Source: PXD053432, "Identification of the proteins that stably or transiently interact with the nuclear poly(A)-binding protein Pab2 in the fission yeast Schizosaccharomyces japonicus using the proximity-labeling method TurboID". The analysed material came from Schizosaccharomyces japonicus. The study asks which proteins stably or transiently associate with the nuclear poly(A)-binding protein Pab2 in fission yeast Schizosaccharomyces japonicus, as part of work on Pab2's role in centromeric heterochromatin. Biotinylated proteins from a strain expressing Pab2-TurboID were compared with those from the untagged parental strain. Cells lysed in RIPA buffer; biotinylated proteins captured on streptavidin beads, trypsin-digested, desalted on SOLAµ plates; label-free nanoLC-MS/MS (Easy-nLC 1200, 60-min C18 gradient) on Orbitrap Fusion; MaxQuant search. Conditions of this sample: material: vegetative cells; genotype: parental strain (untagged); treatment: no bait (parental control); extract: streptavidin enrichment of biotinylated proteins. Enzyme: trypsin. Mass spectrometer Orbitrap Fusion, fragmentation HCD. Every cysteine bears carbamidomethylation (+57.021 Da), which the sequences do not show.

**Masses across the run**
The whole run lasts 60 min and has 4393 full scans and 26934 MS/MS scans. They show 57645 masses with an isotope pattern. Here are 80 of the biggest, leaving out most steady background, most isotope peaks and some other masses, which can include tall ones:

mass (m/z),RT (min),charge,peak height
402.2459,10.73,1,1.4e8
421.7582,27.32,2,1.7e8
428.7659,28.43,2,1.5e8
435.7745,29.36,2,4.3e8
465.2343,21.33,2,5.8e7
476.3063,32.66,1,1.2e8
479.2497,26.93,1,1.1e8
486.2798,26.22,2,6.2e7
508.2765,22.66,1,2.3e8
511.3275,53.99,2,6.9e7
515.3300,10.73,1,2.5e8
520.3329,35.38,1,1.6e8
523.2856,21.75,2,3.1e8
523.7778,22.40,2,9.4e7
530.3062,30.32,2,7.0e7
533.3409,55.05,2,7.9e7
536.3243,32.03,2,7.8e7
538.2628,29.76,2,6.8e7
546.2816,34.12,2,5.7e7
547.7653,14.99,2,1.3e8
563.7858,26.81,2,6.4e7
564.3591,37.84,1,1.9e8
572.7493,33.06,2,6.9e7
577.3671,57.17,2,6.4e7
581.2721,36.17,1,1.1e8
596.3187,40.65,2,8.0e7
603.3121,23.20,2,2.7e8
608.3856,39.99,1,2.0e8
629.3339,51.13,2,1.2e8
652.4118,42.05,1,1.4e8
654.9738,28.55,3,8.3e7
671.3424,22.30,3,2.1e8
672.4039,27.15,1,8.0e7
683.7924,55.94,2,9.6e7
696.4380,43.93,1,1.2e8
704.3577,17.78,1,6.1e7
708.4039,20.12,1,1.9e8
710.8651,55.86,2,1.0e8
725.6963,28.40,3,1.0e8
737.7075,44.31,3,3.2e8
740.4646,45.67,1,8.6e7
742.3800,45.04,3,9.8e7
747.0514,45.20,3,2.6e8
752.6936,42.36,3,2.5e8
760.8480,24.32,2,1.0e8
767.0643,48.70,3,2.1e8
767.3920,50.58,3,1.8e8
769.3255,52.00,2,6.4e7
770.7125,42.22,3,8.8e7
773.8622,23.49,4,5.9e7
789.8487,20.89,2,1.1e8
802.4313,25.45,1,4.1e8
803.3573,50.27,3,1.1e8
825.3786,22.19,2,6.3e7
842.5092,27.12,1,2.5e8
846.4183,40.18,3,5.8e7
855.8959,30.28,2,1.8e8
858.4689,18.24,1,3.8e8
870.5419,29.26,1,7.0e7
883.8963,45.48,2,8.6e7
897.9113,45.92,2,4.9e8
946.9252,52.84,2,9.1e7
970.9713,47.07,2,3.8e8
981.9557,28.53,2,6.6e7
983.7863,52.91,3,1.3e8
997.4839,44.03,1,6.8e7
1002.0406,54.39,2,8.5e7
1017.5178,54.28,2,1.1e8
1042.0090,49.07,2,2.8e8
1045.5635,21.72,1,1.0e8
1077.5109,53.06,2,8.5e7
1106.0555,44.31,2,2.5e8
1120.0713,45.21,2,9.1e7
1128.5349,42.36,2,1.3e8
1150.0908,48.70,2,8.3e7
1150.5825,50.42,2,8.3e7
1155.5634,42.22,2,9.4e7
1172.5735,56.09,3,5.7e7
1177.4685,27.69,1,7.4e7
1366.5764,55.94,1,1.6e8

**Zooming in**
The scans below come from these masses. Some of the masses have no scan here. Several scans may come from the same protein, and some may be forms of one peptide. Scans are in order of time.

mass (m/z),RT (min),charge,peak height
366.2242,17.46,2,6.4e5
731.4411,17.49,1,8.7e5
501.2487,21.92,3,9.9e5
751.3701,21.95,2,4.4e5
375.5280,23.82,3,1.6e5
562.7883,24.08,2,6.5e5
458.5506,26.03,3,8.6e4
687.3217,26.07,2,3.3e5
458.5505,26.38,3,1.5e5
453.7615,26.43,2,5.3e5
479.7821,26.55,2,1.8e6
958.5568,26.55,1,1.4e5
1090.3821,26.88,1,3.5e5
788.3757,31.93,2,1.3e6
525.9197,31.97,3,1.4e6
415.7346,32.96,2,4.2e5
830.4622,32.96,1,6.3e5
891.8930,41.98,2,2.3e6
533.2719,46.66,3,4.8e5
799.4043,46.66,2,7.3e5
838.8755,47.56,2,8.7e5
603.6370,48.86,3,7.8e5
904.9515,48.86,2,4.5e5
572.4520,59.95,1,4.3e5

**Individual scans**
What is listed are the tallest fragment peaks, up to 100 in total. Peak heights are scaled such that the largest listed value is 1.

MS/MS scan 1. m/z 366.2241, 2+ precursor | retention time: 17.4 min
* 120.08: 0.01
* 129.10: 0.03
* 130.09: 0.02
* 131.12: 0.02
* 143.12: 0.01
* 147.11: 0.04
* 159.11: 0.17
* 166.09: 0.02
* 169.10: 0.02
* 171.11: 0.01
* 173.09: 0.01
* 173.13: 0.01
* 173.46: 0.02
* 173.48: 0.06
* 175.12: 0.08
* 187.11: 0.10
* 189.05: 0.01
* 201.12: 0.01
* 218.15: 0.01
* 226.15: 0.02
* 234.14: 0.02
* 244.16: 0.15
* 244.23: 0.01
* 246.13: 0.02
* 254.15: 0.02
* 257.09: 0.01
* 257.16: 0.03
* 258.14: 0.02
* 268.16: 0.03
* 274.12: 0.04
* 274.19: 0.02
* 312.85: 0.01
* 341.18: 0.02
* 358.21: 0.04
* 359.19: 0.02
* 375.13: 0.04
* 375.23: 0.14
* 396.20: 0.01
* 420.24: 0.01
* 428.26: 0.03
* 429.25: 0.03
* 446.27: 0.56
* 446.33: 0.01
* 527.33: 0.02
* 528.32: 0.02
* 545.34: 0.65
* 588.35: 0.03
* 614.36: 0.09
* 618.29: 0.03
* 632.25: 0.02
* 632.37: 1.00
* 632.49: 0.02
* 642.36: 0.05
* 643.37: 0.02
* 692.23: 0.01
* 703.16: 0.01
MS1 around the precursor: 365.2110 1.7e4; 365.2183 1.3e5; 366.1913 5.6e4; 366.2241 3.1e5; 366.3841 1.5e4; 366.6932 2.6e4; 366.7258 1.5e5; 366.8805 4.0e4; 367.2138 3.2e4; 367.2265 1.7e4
Top hit: VSVATVR
Confidence: 99%
Other candidates: nothing close
From: Ribosomal protein (rpl1a, B6K2R5)
Peak labels: 175.12 [y(1) +R]; 274.19 [y(2) +V]; 375.23 [y(3) +T]; 446.27 [y(4) +A]; 545.34 [y(5) +V]; 632.37 [y(6) +S]; 187.11 [b(2) +VS]; 257.16 [y(2)-NH3]; 358.21 [y(3)-NH3]; 428.26 [y(4)-H2O]; 429.25 [y(4)-NH3]; 527.33 [y(5)-H2O]; 614.36 [y(6)-H2O]; 169.10 [b(2)-H2O]; 268.16 [b(3)-H2O]; 159.11 [a(2)]; 143.12 [int(VA-CO)]; 171.11 [int(VA)]; 173.09 [int(AT)]; 173.13 [int(TV-CO)]; 201.12 [int(TV)]; 258.14 [int(SVA)]; 359.19 [int(SVAT)]

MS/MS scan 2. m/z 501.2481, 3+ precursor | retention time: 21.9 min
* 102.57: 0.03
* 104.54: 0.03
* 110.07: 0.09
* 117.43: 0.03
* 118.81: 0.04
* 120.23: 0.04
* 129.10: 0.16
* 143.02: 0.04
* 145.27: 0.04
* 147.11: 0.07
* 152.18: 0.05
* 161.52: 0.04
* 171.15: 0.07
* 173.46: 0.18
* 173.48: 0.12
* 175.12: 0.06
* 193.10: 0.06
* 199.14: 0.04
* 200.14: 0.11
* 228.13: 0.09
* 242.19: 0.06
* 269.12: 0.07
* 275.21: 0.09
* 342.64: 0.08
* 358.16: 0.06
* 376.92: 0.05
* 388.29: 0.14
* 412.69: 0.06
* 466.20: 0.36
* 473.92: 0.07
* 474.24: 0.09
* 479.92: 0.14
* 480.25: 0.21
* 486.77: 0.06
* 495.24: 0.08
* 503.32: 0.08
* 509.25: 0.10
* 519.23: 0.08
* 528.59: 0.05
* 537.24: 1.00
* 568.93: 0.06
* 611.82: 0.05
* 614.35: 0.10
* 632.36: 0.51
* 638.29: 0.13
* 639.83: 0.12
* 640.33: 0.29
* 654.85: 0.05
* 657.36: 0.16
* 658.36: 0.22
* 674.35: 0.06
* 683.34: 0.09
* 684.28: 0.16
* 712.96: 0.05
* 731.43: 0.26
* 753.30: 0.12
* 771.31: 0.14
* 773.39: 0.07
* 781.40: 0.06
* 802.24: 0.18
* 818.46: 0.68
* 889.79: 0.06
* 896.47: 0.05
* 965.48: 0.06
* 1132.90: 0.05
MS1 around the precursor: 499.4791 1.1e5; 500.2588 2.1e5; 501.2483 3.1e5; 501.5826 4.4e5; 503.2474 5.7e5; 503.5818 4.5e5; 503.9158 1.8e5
Top hit: HGGVDAM(+15.99)SVEDLKK
Confidence: 99%
Other candidates: nothing close
From: Ribosomal protein (rpl1a, B6K2R5)
Peak labels: 147.11 [y(1) +K]; 275.21 [y(2) +K]; 388.29 [y(3) +L]; 503.32 [y(4) +D]; 632.36 [y(5) +E]; 731.43 [y(6) +V]; 818.46 [y(7) +S]; 466.20 [b(5)]; 537.24 [b(6) +A]; 269.12 [b(6)++]; 684.28 [b(7) +M(+15.99)]; 342.64 [b(7)++]; 771.31 [b(8) +S]; 129.10 [y(1)-H2O]; 614.35 [y(5)-H2O]; 474.24 [y(8)-H2O++]; 519.23 [b(6)-H2O]; 753.30 [b(8)-H2O]; 479.92 [precursor-CH4SO+++]; 495.24 [precursor-H2O+++]; 242.19 [int(LK)]; 110.07 [imm. H]; 480.25 [precursor-CH4SO+++ iso1]

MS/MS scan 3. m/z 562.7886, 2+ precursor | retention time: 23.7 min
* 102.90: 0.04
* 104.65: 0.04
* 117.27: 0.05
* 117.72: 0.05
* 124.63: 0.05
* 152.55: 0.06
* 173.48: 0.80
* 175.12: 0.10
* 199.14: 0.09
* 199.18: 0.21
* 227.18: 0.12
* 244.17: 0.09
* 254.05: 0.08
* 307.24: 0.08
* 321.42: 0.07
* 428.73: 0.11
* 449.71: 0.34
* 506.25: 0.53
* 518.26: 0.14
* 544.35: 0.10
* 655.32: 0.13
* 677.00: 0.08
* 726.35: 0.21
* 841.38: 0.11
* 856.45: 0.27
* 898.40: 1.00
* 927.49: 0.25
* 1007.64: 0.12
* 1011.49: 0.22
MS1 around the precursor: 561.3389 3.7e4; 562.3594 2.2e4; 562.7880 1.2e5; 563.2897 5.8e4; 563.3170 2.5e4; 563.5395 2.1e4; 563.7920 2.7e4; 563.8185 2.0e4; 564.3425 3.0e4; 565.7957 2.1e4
Top hit: ILGDAHDLDR
Confidence: 99%
Other candidates: nothing close
From: Ribosomal protein (rpl1a, B6K2R5)
Peak labels: 175.12 [y(1) +R]; 518.26 [y(4) +DLD]; 655.32 [y(5) +H]; 726.35 [y(6) +A]; 841.38 [y(7) +D]; 898.40 [y(8) +G]; 449.71 [y(8)++]; 1011.49 [y(9) +L]; 506.25 [y(9)++]; 227.18 [b(2) +IL]; 199.18 [a(2)]

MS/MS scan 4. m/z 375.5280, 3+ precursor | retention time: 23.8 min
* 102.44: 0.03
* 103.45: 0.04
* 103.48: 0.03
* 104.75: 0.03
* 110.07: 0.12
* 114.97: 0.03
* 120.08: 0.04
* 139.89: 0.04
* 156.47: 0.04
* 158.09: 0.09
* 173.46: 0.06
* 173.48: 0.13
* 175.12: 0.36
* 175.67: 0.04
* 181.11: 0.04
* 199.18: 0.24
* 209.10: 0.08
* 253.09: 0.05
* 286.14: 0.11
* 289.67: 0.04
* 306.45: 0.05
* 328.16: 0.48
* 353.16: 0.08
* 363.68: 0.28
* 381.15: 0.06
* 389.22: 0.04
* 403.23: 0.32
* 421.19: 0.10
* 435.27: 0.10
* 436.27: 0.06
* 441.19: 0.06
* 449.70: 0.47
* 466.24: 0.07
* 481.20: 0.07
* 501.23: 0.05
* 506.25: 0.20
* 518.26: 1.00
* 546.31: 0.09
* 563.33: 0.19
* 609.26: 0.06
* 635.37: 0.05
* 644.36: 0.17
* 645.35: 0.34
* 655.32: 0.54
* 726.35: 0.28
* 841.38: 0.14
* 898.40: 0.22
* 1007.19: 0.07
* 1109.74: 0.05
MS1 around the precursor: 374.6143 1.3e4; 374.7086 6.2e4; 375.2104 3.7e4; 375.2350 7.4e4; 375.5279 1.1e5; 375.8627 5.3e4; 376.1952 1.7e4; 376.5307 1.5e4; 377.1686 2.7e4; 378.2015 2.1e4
The same neutral mass as scan 3, at another charge and at about the same time. The peaks in common include that scan's y(1), y(4), y(5), y(6), y(7), y(8), y(8)++ and y(9)++.
Top hit: ILGDAHDLDR
Confidence: 99%
Other candidates: nothing close
From: Ribosomal protein (rpl1a, B6K2R5)
Peak labels: 175.12 [y(1) +R]; 403.23 [y(3) +LD]; 518.26 [y(4) +D]; 655.32 [y(5) +H]; 328.16 [y(5)++]; 726.35 [y(6) +A]; 363.68 [y(6)++]; 841.38 [y(7) +D]; 421.19 [y(7)++]; 898.40 [y(8) +G]; 449.70 [y(8)++]; 506.25 [y(9)++ +L]; 158.09 [y(1)-NH3]; 501.23 [y(4)-NH3]; 441.19 [y(8)-NH3++]; 199.18 [a(2)]; 181.11 [int(AH-CO)]; 209.10 [int(AH)]; 253.09 [int(HD)]; 286.14 [int(LGD)]; 381.15 [int(GDAH)]; 481.20 [int(HDLD)]; 110.07 [imm. H]

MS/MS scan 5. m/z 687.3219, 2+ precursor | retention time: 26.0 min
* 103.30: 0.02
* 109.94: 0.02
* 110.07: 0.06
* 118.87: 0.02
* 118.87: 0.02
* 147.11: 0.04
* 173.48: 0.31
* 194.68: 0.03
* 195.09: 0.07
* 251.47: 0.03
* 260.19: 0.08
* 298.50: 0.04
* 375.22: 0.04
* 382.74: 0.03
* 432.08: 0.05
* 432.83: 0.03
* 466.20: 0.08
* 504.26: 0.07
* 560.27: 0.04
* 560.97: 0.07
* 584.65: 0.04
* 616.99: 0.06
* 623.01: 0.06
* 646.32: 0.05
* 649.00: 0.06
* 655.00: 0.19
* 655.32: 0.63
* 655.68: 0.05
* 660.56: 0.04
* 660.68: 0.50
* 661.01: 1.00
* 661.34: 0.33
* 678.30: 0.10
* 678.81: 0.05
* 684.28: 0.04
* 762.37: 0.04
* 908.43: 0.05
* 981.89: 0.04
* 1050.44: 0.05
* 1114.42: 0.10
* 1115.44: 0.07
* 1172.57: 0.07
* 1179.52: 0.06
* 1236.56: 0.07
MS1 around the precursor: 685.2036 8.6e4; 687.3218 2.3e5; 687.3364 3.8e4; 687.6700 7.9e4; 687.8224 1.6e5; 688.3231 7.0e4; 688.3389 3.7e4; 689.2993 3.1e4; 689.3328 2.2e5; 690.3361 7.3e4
Relative to scan 2, the neutral mass is about 128.09 Da lighter. Recurring here: that scan's b(5), b(7) and y(1). Moved by the same mass: that scan's y(3) to 260.19 (y(2) here), y(4) to 375.22 (y(3) here), y(5) to 504.26 (y(4) here).
Top hit: HGGVDAM(+15.99)SVEDLK
Confidence: 99%
Other candidates: nothing close
From: Ribosomal protein (rpl1a, B6K2R5)
Peak labels: 147.11 [y(1) +K]; 260.19 [y(2) +L]; 375.22 [y(3) +D]; 504.26 [y(4) +E]; 908.43 [y(8)]; 1236.56 [y(12)]; 195.09 [b(2) +HG]; 466.20 [b(5) +GVD]; 684.28 [b(7) +AM(+15.99)]; 1114.42 [b(11)]; 1172.57 [y(12)-CH4SO]; 1050.44 [b(11)-CH4SO]; 678.30 [precursor-H2O++]; 110.07 [imm. H]

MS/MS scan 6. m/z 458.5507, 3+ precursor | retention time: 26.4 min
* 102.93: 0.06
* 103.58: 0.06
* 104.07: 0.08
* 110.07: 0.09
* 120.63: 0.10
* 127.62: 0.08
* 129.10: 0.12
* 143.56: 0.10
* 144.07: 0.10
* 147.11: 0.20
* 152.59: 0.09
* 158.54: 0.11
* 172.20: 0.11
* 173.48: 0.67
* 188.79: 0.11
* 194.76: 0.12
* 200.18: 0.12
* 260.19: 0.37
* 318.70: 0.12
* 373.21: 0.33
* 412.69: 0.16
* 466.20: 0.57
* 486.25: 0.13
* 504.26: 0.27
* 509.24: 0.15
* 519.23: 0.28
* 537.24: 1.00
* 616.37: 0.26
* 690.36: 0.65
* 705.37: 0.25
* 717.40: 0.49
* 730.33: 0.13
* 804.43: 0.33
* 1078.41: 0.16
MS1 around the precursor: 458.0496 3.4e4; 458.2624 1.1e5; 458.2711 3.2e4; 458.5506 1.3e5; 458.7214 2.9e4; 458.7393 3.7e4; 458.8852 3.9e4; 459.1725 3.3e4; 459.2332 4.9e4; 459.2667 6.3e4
Same neutral mass as scan 5, at another charge and at about the same time. Recurring here: scan 5's b(5), y(1), y(2) and y(4).
Top hit: HGGVDAM(+15.99)SVEDLK
Confidence: 99%
Other candidates: nothing close
From: Ribosomal protein (rpl1a, B6K2R5)
Peak labels: 147.11 [y(1) +K]; 260.19 [y(2) +L]; 504.26 [y(4) +ED]; 690.36 [y(6) +SV]; 466.20 [b(5)]; 537.24 [b(6) +A]; 129.10 [y(1)-H2O]; 486.25 [y(4)-H2O]; 519.23 [b(6)-H2O]; 509.24 [a(6)]; 110.07 [imm. H]

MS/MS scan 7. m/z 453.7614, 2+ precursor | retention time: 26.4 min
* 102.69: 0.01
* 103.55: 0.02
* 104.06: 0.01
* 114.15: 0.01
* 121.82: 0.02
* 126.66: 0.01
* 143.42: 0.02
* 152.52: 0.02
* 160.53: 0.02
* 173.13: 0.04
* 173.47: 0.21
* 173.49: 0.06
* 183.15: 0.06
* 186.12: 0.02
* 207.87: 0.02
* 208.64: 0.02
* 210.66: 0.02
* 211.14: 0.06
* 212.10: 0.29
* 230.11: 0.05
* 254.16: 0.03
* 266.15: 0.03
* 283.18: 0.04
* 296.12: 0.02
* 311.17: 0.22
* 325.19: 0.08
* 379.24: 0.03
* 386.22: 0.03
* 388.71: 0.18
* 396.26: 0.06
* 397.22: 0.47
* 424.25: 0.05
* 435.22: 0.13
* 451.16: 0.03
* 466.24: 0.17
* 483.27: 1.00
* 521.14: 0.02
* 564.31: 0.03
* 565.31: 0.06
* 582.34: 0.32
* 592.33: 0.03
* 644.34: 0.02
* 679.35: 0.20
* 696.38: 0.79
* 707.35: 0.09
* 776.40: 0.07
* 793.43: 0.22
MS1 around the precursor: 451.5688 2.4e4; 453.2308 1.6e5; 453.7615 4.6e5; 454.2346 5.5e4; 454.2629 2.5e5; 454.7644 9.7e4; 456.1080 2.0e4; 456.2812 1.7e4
Top hit: LPNVPRPN
Confidence: 99%
Other candidates: nothing close
From: Ribosomal protein (rpl1a, B6K2R5)
Peak labels: 230.11 [y(2) +PN]; 386.22 [y(3) +R]; 483.27 [y(4) +P]; 582.34 [y(5) +V]; 696.38 [y(6) +N]; 793.43 [y(7) +P]; 397.22 [y(7)++]; 211.14 [b(2) +LP]; 325.19 [b(3) +N]; 424.25 [b(4) +V]; 212.10 [y(2)-H2O]; 466.24 [y(4)-NH3]; 565.31 [y(5)-NH3]; 679.35 [y(6)-NH3]; 776.40 [y(7)-NH3]; 388.71 [y(7)-NH3++]; 183.15 [a(2)]; 396.26 [a(4)]; 254.16 [int(PR)]; 311.17 [int(PNV)]

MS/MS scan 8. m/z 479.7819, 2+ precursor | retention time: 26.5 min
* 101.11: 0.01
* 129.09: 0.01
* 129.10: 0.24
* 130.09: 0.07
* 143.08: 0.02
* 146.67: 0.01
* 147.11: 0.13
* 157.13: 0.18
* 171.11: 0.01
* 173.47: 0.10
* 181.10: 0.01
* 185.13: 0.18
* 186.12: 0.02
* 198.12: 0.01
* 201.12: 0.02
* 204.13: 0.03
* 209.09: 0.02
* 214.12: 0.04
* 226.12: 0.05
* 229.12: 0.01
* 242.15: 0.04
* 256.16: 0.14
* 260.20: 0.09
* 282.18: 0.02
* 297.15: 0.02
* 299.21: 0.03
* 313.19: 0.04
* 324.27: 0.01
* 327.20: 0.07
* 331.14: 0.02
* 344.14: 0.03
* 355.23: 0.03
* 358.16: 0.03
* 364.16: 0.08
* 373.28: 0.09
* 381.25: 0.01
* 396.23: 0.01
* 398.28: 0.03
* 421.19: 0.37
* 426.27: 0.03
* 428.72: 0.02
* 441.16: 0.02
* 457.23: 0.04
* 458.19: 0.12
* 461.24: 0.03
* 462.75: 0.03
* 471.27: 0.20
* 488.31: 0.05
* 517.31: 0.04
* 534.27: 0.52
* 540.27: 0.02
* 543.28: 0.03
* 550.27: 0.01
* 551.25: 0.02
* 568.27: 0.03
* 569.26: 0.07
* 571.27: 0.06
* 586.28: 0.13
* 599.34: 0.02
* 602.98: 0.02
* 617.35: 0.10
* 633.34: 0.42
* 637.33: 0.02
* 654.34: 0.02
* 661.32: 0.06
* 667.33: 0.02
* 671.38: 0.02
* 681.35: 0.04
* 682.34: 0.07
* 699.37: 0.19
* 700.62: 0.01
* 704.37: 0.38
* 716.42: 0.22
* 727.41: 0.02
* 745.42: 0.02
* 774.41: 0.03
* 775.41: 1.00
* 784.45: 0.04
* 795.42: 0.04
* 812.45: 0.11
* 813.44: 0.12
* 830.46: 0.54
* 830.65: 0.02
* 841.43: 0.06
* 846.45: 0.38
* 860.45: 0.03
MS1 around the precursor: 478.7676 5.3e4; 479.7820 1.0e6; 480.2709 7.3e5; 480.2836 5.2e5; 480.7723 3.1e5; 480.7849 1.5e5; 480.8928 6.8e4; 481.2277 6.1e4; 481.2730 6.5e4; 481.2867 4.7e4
Top hit: KNVEDILK
Confidence: 99%
Other candidates: nothing close
From: Ribosomal protein (rpl1a, B6K2R5)
Peak labels: 147.11 [y(1) +K]; 260.20 [y(2) +L]; 373.28 [y(3) +I]; 488.31 [y(4) +D]; 617.35 [y(5) +E]; 716.42 [y(6) +V]; 830.46 [y(7) +N]; 586.28 [b(5)]; 699.37 [b(6) +I]; 812.45 [b(7) +L]; 129.10 [y(1)-H2O]; 130.09 [y(1)-NH3]; 599.34 [y(5)-H2O]; 813.44 [y(7)-NH3]; 226.12 [b(2)-NH3]; 568.27 [b(5)-H2O]; 569.26 [b(5)-NH3]; 681.35 [b(6)-H2O]; 682.34 [b(6)-NH3]; 795.42 [b(7)-NH3]; 101.11 [a(1)]; 784.45 [a(7)]; 471.27 [precursor-NH3++]; 344.14 [int(VED)]; 358.16 [int(EDI)]; 457.23 [int(VEDI)]; 458.19 [int(NVED)]
Looks chimeric with: LAAAVLGCGK (2+, m/z 480.27): 185.13 [b(2)]; 204.13 [y(2)]; 256.16 [b(3)]; 327.20 [b(4)]; 364.16 [y(3)]; 421.19 [y(4)]; 426.27 [b(5)]; 534.27 [y(5)]; 633.34 [y(6)]; 704.37 [y(7)]; 775.41 [y(8)]; 846.45 [y(9)]

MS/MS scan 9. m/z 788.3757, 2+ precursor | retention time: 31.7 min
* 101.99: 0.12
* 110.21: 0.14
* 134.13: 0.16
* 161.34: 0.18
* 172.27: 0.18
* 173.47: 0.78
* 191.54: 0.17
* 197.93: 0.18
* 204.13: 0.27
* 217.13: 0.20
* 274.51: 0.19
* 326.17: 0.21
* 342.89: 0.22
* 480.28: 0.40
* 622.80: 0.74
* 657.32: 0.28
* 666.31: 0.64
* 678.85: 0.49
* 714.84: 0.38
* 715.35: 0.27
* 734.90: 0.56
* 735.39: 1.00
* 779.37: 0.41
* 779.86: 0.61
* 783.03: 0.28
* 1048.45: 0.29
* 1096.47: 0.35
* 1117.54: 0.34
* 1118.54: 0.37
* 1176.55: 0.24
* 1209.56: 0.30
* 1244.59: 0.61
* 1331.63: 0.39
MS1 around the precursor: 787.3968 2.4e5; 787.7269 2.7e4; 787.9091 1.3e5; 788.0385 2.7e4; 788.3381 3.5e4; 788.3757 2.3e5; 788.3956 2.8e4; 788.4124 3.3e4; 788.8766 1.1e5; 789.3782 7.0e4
Top hit: FPSPVSHNDDLYGK
Confidence: 99%
Other candidates: nothing close
From: Ribosomal protein (rpl1a, B6K2R5)
Peak labels: 204.13 [y(2) +GK]; 480.28 [y(4) +LY]; 1048.45 [y(9)]; 1244.59 [y(11) +PV]; 622.80 [y(11)++]; 1331.63 [y(12) +S]; 666.31 [y(12)++]; 714.84 [y(13)++ +P]; 1096.47 [b(10)]; 1209.56 [b(11) +L]; 657.32 [y(12)-H2O++]; 217.13 [a(2)]; 779.37 [precursor-H2O++]; 779.86 [precursor-NH3++]

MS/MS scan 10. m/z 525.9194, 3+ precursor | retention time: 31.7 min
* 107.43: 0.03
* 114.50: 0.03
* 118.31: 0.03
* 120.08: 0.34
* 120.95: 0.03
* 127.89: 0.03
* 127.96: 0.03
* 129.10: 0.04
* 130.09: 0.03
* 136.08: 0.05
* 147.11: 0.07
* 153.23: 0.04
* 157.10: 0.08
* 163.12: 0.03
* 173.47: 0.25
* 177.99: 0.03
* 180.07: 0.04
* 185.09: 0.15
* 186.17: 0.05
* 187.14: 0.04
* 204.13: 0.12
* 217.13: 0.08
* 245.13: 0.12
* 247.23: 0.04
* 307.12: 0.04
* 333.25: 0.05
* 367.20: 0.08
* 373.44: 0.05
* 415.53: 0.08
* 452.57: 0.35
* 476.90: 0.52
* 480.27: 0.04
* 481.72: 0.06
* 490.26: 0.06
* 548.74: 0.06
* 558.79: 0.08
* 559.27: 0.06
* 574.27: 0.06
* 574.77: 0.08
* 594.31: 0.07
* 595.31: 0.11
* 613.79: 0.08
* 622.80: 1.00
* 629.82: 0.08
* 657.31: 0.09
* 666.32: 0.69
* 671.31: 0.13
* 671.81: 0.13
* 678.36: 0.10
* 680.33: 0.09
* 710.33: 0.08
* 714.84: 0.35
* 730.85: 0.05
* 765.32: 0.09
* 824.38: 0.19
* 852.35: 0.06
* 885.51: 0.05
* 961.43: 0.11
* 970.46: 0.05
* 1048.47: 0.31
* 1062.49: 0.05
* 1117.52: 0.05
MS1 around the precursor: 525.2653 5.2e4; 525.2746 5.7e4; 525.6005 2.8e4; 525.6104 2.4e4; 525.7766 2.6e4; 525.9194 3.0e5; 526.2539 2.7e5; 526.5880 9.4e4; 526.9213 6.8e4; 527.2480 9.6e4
Same neutral mass as scan 9, at another charge and at about the same time. Shared peaks include that scan's y(2), y(4), y(9), y(11)++, y(12)++ and y(13)++.
Top hit: FPSPVSHNDDLYGK
Confidence: 99%
Other candidates: nothing close
From: Ribosomal protein (rpl1a, B6K2R5)
Peak labels: 147.11 [y(1) +K]; 204.13 [y(2) +G]; 367.20 [y(3) +Y]; 480.27 [y(4) +L]; 595.31 [y(5) +D]; 710.33 [y(6) +D]; 824.38 [y(7) +N]; 961.43 [y(8) +H]; 1048.47 [y(9) +S]; 574.27 [y(10)++ +V]; 622.80 [y(11)++ +P]; 415.53 [y(11)+++]; 666.32 [y(12)++ +S]; 714.84 [y(13)++ +P]; 476.90 [y(13)+++]; 245.13 [b(2) +FP]; 548.74 [b(10)++]; 129.10 [y(1)-H2O]; 130.09 [y(1)-NH3]; 613.79 [y(11)-H2O++]; 657.31 [y(12)-H2O++]; 217.13 [a(2)]; 157.10 [int(PS-CO)]; 185.09 [int(PS)]; 120.08 [imm. F]; 136.08 [imm. Y]

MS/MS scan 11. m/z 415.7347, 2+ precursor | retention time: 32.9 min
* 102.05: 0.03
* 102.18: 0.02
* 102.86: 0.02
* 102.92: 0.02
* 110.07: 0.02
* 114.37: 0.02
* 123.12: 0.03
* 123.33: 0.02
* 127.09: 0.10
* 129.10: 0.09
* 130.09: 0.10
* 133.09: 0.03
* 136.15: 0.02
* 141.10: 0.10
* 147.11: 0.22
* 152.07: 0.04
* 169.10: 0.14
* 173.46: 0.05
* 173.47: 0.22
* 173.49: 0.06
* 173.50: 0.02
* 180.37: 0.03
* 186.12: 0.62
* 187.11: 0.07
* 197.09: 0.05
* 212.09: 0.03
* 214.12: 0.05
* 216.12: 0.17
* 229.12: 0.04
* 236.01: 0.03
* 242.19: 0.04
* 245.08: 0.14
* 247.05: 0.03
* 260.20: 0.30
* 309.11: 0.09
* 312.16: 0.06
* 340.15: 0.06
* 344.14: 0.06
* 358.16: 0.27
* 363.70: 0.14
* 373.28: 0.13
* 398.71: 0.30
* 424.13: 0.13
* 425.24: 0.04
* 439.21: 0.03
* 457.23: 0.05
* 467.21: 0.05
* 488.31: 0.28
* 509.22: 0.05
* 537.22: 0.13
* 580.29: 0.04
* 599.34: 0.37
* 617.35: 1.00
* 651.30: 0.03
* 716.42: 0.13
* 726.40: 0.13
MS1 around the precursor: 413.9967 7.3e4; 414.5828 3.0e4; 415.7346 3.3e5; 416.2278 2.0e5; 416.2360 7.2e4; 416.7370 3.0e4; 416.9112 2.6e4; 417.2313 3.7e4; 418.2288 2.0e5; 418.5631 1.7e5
Against scan 8, the neutral mass is about 128.09 Da lighter. Shared peaks include that scan's y(1), y(2), y(3), y(4), y(5) and y(6).
Top hit: NVEDILK
Confidence: 98%
Other candidates: nothing close
From: Ribosomal protein (rpl1a, B6K2R5)
Peak labels: 147.11 [y(1) +K]; 260.20 [y(2) +L]; 373.28 [y(3) +I]; 488.31 [y(4) +D]; 617.35 [y(5) +E]; 716.42 [y(6) +V]; 214.12 [b(2) +NV]; 129.10 [y(1)-H2O]; 130.09 [y(1)-NH3]; 242.19 [y(2)-H2O]; 599.34 [y(5)-H2O]; 197.09 [b(2)-NH3]; 186.12 [a(2)]; 229.12 [int(VE)]; 245.08 [int(ED)]; 340.15 [int(EDI-H2O)]; 344.14 [int(VED)]; 358.16 [int(EDI)]; 457.23 [int(VEDI)]; 102.05 [imm. E]

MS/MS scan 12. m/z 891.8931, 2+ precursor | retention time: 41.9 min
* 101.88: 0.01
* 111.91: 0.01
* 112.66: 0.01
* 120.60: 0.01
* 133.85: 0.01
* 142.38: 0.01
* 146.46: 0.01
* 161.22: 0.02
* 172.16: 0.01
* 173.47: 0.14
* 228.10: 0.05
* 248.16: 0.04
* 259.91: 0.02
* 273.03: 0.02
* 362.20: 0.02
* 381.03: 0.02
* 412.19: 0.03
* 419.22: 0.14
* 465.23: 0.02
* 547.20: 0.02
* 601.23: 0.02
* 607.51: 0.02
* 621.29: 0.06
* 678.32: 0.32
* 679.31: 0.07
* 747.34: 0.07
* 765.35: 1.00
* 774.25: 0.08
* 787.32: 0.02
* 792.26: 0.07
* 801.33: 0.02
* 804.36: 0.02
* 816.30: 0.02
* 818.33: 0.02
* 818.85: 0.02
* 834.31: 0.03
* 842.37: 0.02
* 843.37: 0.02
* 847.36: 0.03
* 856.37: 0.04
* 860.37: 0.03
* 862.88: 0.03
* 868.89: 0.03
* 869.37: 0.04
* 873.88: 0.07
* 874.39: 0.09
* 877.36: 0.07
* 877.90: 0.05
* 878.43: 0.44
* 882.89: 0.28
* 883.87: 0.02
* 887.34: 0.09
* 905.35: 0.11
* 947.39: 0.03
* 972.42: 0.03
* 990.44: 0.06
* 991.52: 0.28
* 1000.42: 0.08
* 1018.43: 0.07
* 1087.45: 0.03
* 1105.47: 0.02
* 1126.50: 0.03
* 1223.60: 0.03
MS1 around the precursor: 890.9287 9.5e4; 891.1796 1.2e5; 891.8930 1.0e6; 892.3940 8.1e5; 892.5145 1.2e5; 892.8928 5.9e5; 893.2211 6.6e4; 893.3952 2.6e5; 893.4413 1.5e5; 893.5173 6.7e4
Top hit: not identified

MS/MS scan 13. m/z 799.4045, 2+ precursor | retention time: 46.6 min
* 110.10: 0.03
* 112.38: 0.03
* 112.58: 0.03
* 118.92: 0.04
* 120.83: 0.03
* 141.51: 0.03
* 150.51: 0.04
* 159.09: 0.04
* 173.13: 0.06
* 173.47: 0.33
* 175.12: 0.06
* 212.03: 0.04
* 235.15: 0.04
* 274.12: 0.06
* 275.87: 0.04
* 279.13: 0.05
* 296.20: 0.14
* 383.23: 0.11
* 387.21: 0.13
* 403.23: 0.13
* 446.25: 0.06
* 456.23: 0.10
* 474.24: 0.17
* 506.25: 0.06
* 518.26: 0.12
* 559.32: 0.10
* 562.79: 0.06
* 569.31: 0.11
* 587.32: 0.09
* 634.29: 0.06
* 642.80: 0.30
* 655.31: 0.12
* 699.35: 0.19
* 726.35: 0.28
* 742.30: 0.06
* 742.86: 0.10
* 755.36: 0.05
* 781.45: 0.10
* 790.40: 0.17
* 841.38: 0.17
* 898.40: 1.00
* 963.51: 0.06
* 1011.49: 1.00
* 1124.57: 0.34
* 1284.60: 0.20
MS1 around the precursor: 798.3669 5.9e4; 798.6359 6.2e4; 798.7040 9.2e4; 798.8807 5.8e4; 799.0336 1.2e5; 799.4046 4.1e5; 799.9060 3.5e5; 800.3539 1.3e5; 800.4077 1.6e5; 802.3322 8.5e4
Against scan 3, the neutral mass is about 473.23 Da heavier. Recurring here: scan 3's y(1), y(4), y(5), y(6), y(7), y(8), y(9) and y(9)++.
Top hit: LSICILGDAHDLDR
Confidence: 99%
Other candidates: nothing close
From: Ribosomal protein (rpl1a, B6K2R5)
Peak labels: 175.12 [y(1) +R]; 403.23 [y(3) +LD]; 518.26 [y(4) +D]; 655.31 [y(5) +H]; 726.35 [y(6) +A]; 841.38 [y(7) +D]; 898.40 [y(8) +G]; 1011.49 [y(9) +L]; 506.25 [y(9)++]; 1124.57 [y(10) +I]; 1284.60 [y(11) +C]; 642.80 [y(11)++]; 699.35 [y(12)++ +I]; 742.86 [y(13)++ +S]; 474.24 [b(4)]; 587.32 [b(5) +I]; 634.29 [y(11)-NH3++]; 296.20 [b(3)-H2O]; 456.23 [b(4)-H2O]; 569.31 [b(5)-H2O]; 173.13 [a(2)]; 446.25 [a(4)]; 559.32 [a(5)]; 790.40 [precursor-H2O++]; 274.12 [int(IC)]; 387.21 [int(ICI)]

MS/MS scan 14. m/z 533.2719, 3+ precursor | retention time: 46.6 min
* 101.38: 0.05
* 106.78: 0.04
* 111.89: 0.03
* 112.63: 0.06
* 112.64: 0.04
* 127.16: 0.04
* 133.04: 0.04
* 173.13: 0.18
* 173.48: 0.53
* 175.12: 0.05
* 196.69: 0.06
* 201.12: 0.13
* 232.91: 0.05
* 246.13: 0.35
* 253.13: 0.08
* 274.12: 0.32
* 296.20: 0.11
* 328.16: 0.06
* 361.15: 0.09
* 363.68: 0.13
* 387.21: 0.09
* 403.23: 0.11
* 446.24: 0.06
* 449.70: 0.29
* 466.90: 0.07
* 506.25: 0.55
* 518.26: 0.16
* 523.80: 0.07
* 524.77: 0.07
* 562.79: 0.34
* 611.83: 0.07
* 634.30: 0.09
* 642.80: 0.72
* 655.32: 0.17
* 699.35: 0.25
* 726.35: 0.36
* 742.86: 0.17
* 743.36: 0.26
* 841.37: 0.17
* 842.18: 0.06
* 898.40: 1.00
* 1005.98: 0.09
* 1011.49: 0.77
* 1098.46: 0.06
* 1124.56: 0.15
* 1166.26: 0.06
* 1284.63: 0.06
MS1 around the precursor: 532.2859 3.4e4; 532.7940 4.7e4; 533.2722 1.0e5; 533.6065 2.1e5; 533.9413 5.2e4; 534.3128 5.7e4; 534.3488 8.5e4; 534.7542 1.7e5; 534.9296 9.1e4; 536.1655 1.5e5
Same neutral mass as scan 13, at another charge and at about the same time. The peaks in common include scan 13's y(7), y(8), y(9), y(9)++, y(10), y(11)++, y(12)++ and y(13)++.
Top hit: LSICILGDAHDLDR
Confidence: 99%
Other candidates: nothing close
From: Ribosomal protein (rpl1a, B6K2R5)
Peak labels: 175.12 [y(1) +R]; 403.23 [y(3) +LD]; 518.26 [y(4) +D]; 655.32 [y(5) +H]; 328.16 [y(5)++]; 726.35 [y(6) +A]; 363.68 [y(6)++]; 841.37 [y(7) +D]; 898.40 [y(8) +G]; 449.70 [y(8)++]; 1011.49 [y(9) +L]; 506.25 [y(9)++]; 1124.56 [y(10) +I]; 562.79 [y(10)++]; 642.80 [y(11)++ +C]; 699.35 [y(12)++ +I]; 742.86 [y(13)++ +S]; 201.12 [b(2) +LS]; 634.30 [y(11)-NH3++]; 296.20 [b(3)-H2O]; 173.13 [a(2)]; 246.13 [int(IC-CO)]; 274.12 [int(IC)]; 361.15 [int(SIC)]; 387.21 [int(ICI)]; 133.04 [imm. C(cam)]; 743.36 [y(13)++ iso1]

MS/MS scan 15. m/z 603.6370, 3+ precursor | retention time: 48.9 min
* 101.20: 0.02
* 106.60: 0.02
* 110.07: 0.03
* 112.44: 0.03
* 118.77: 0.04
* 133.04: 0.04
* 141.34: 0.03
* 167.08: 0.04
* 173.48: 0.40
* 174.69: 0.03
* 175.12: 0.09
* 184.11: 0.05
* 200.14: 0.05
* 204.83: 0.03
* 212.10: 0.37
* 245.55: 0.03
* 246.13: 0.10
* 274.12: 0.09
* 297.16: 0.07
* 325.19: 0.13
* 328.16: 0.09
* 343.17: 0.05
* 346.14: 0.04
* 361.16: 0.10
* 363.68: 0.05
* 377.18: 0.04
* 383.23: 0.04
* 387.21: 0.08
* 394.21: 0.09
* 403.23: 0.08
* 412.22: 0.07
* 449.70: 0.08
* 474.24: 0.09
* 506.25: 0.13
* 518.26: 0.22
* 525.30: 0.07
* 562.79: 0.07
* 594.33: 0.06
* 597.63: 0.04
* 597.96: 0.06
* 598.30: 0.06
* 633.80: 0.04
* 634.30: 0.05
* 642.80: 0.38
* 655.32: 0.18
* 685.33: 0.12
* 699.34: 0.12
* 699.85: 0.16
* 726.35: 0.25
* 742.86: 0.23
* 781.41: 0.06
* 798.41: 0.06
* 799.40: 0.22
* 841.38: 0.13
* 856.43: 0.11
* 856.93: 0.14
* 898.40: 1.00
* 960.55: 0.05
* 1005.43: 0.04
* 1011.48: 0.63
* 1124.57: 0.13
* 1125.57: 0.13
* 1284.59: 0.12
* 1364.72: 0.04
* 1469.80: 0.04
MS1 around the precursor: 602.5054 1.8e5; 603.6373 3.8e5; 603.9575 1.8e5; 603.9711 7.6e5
Compared with scan 13, this peptide measures about 211.09 Da heavier. Recurring here: that scan's y(8), y(9), y(9)++, y(10), y(11), y(11)++, y(12)++ and y(13)++. Shifted by that mass: scan 13's b(4) to 685.33 (b(6) here), b(5) to 798.41 (b(7) here).
Top hit: PNLSICILGDAHDLDR
Confidence: 99%
Other candidates: nothing close
From: Ribosomal protein (rpl1a, B6K2R5)
Peak labels: 175.12 [y(1) +R]; 403.23 [y(3) +LD]; 518.26 [y(4) +D]; 655.32 [y(5) +H]; 328.16 [y(5)++]; 726.35 [y(6) +A]; 363.68 [y(6)++]; 841.38 [y(7) +D]; 898.40 [y(8) +G]; 449.70 [y(8)++]; 1011.48 [y(9) +L]; 506.25 [y(9)++]; 1124.57 [y(10) +I]; 562.79 [y(10)++]; 1284.59 [y(11) +C]; 642.80 [y(11)++]; 699.34 [y(12)++ +I]; 742.86 [y(13)++ +S]; 799.40 [y(14)++ +L]; 856.43 [y(15)++ +N]; 212.10 [b(2) +PN]; 325.19 [b(3) +L]; 412.22 [b(4) +S]; 525.30 [b(5) +I]; 685.33 [b(6) +C]; 798.41 [b(7) +I]; 633.80 [y(11)-H2O++]; 394.21 [b(4)-H2O]; 184.11 [a(2)]; 597.63 [precursor-H2O+++]; 597.96 [precursor-NH3+++]; 246.13 [int(IC-CO)]; 274.12 [int(IC)]; 361.16 [int(SIC)]; 387.21 [int(ICI)]; 474.24 [int(LSIC)]; 110.07 [imm. H]; 133.04 [imm. C(cam)]; 634.30 [y(11)-H2O++ iso1]; 699.85 [y(12)++ iso1]; 856.93 [y(15)++ iso1]; 1125.57 [y(10) iso1]

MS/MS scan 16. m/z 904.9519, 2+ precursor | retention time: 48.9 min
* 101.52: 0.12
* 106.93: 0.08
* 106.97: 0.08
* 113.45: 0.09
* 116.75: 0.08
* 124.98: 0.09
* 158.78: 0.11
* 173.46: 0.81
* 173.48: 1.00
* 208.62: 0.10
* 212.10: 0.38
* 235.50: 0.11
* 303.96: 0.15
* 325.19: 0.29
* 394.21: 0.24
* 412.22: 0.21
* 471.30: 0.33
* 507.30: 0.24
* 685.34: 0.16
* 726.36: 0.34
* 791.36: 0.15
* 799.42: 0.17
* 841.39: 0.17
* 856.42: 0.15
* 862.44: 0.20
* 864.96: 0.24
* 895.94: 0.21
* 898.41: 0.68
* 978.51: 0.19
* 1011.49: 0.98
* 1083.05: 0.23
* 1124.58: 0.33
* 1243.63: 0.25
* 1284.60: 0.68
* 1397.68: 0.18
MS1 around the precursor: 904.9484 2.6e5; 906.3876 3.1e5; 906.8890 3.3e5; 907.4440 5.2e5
The same neutral mass as scan 15, in a different charge state and at about the same time. Shared peaks include scan 15's y(6), y(7), y(8), y(9), y(10), y(11), y(14)++ and y(15)++.
Top hit: PNLSICILGDAHDLDR
Confidence: 99%
Other candidates: nothing close
From: Ribosomal protein (rpl1a, B6K2R5)
Peak labels: 726.36 [y(6)]; 841.39 [y(7) +D]; 898.41 [y(8) +G]; 1011.49 [y(9) +L]; 1124.58 [y(10) +I]; 1284.60 [y(11) +C]; 1397.68 [y(12) +I]; 799.42 [y(14)++ +LS]; 856.42 [y(15)++ +N]; 212.10 [b(2) +PN]; 325.19 [b(3) +L]; 412.22 [b(4) +S]; 685.34 [b(6) +IC]; 394.21 [b(4)-H2O]; 507.30 [b(5)-H2O]; 895.94 [precursor-H2O++]

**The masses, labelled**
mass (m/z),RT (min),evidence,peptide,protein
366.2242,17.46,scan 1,VSVATVR,rpl1a
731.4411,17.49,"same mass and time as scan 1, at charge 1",VSVATVR,rpl1a
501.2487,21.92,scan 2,HGGVDAM(+15.99)SVEDLKK,rpl1a
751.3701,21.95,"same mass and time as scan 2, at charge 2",HGGVDAM(+15.99)SVEDLKK,rpl1a
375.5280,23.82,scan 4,ILGDAHDLDR,rpl1a
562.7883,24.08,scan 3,ILGDAHDLDR,rpl1a
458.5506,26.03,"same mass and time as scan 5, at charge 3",HGGVDAM(+15.99)SVEDLK,rpl1a
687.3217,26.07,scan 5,HGGVDAM(+15.99)SVEDLK,rpl1a
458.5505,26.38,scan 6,HGGVDAM(+15.99)SVEDLK,rpl1a
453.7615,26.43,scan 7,LPNVPRPN,rpl1a
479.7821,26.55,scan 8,KNVEDILK,rpl1a
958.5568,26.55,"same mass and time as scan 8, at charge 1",KNVEDILK,rpl1a
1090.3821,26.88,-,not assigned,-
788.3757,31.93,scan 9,FPSPVSHNDDLYGK,rpl1a
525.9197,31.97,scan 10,FPSPVSHNDDLYGK,rpl1a
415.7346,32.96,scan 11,NVEDILK,rpl1a
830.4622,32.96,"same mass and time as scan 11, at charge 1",NVEDILK,rpl1a
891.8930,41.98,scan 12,not assigned,-
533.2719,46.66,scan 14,LSICILGDAHDLDR,rpl1a
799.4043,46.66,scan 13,LSICILGDAHDLDR,rpl1a
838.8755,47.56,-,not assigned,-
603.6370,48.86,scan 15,PNLSICILGDAHDLDR,rpl1a
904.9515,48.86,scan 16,PNLSICILGDAHDLDR,rpl1a
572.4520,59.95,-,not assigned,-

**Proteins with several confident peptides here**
- Scans 1, 2, 3, 4, 5, 6, 7, 8, 9, 10, 11, 13, 14, 15 and 16: 10 peptides of Ribosomal protein (rpl1a, B6K2R5). These scans cover residues 4-18, 54-75, 78-91 and 133-146 of its 216 residues.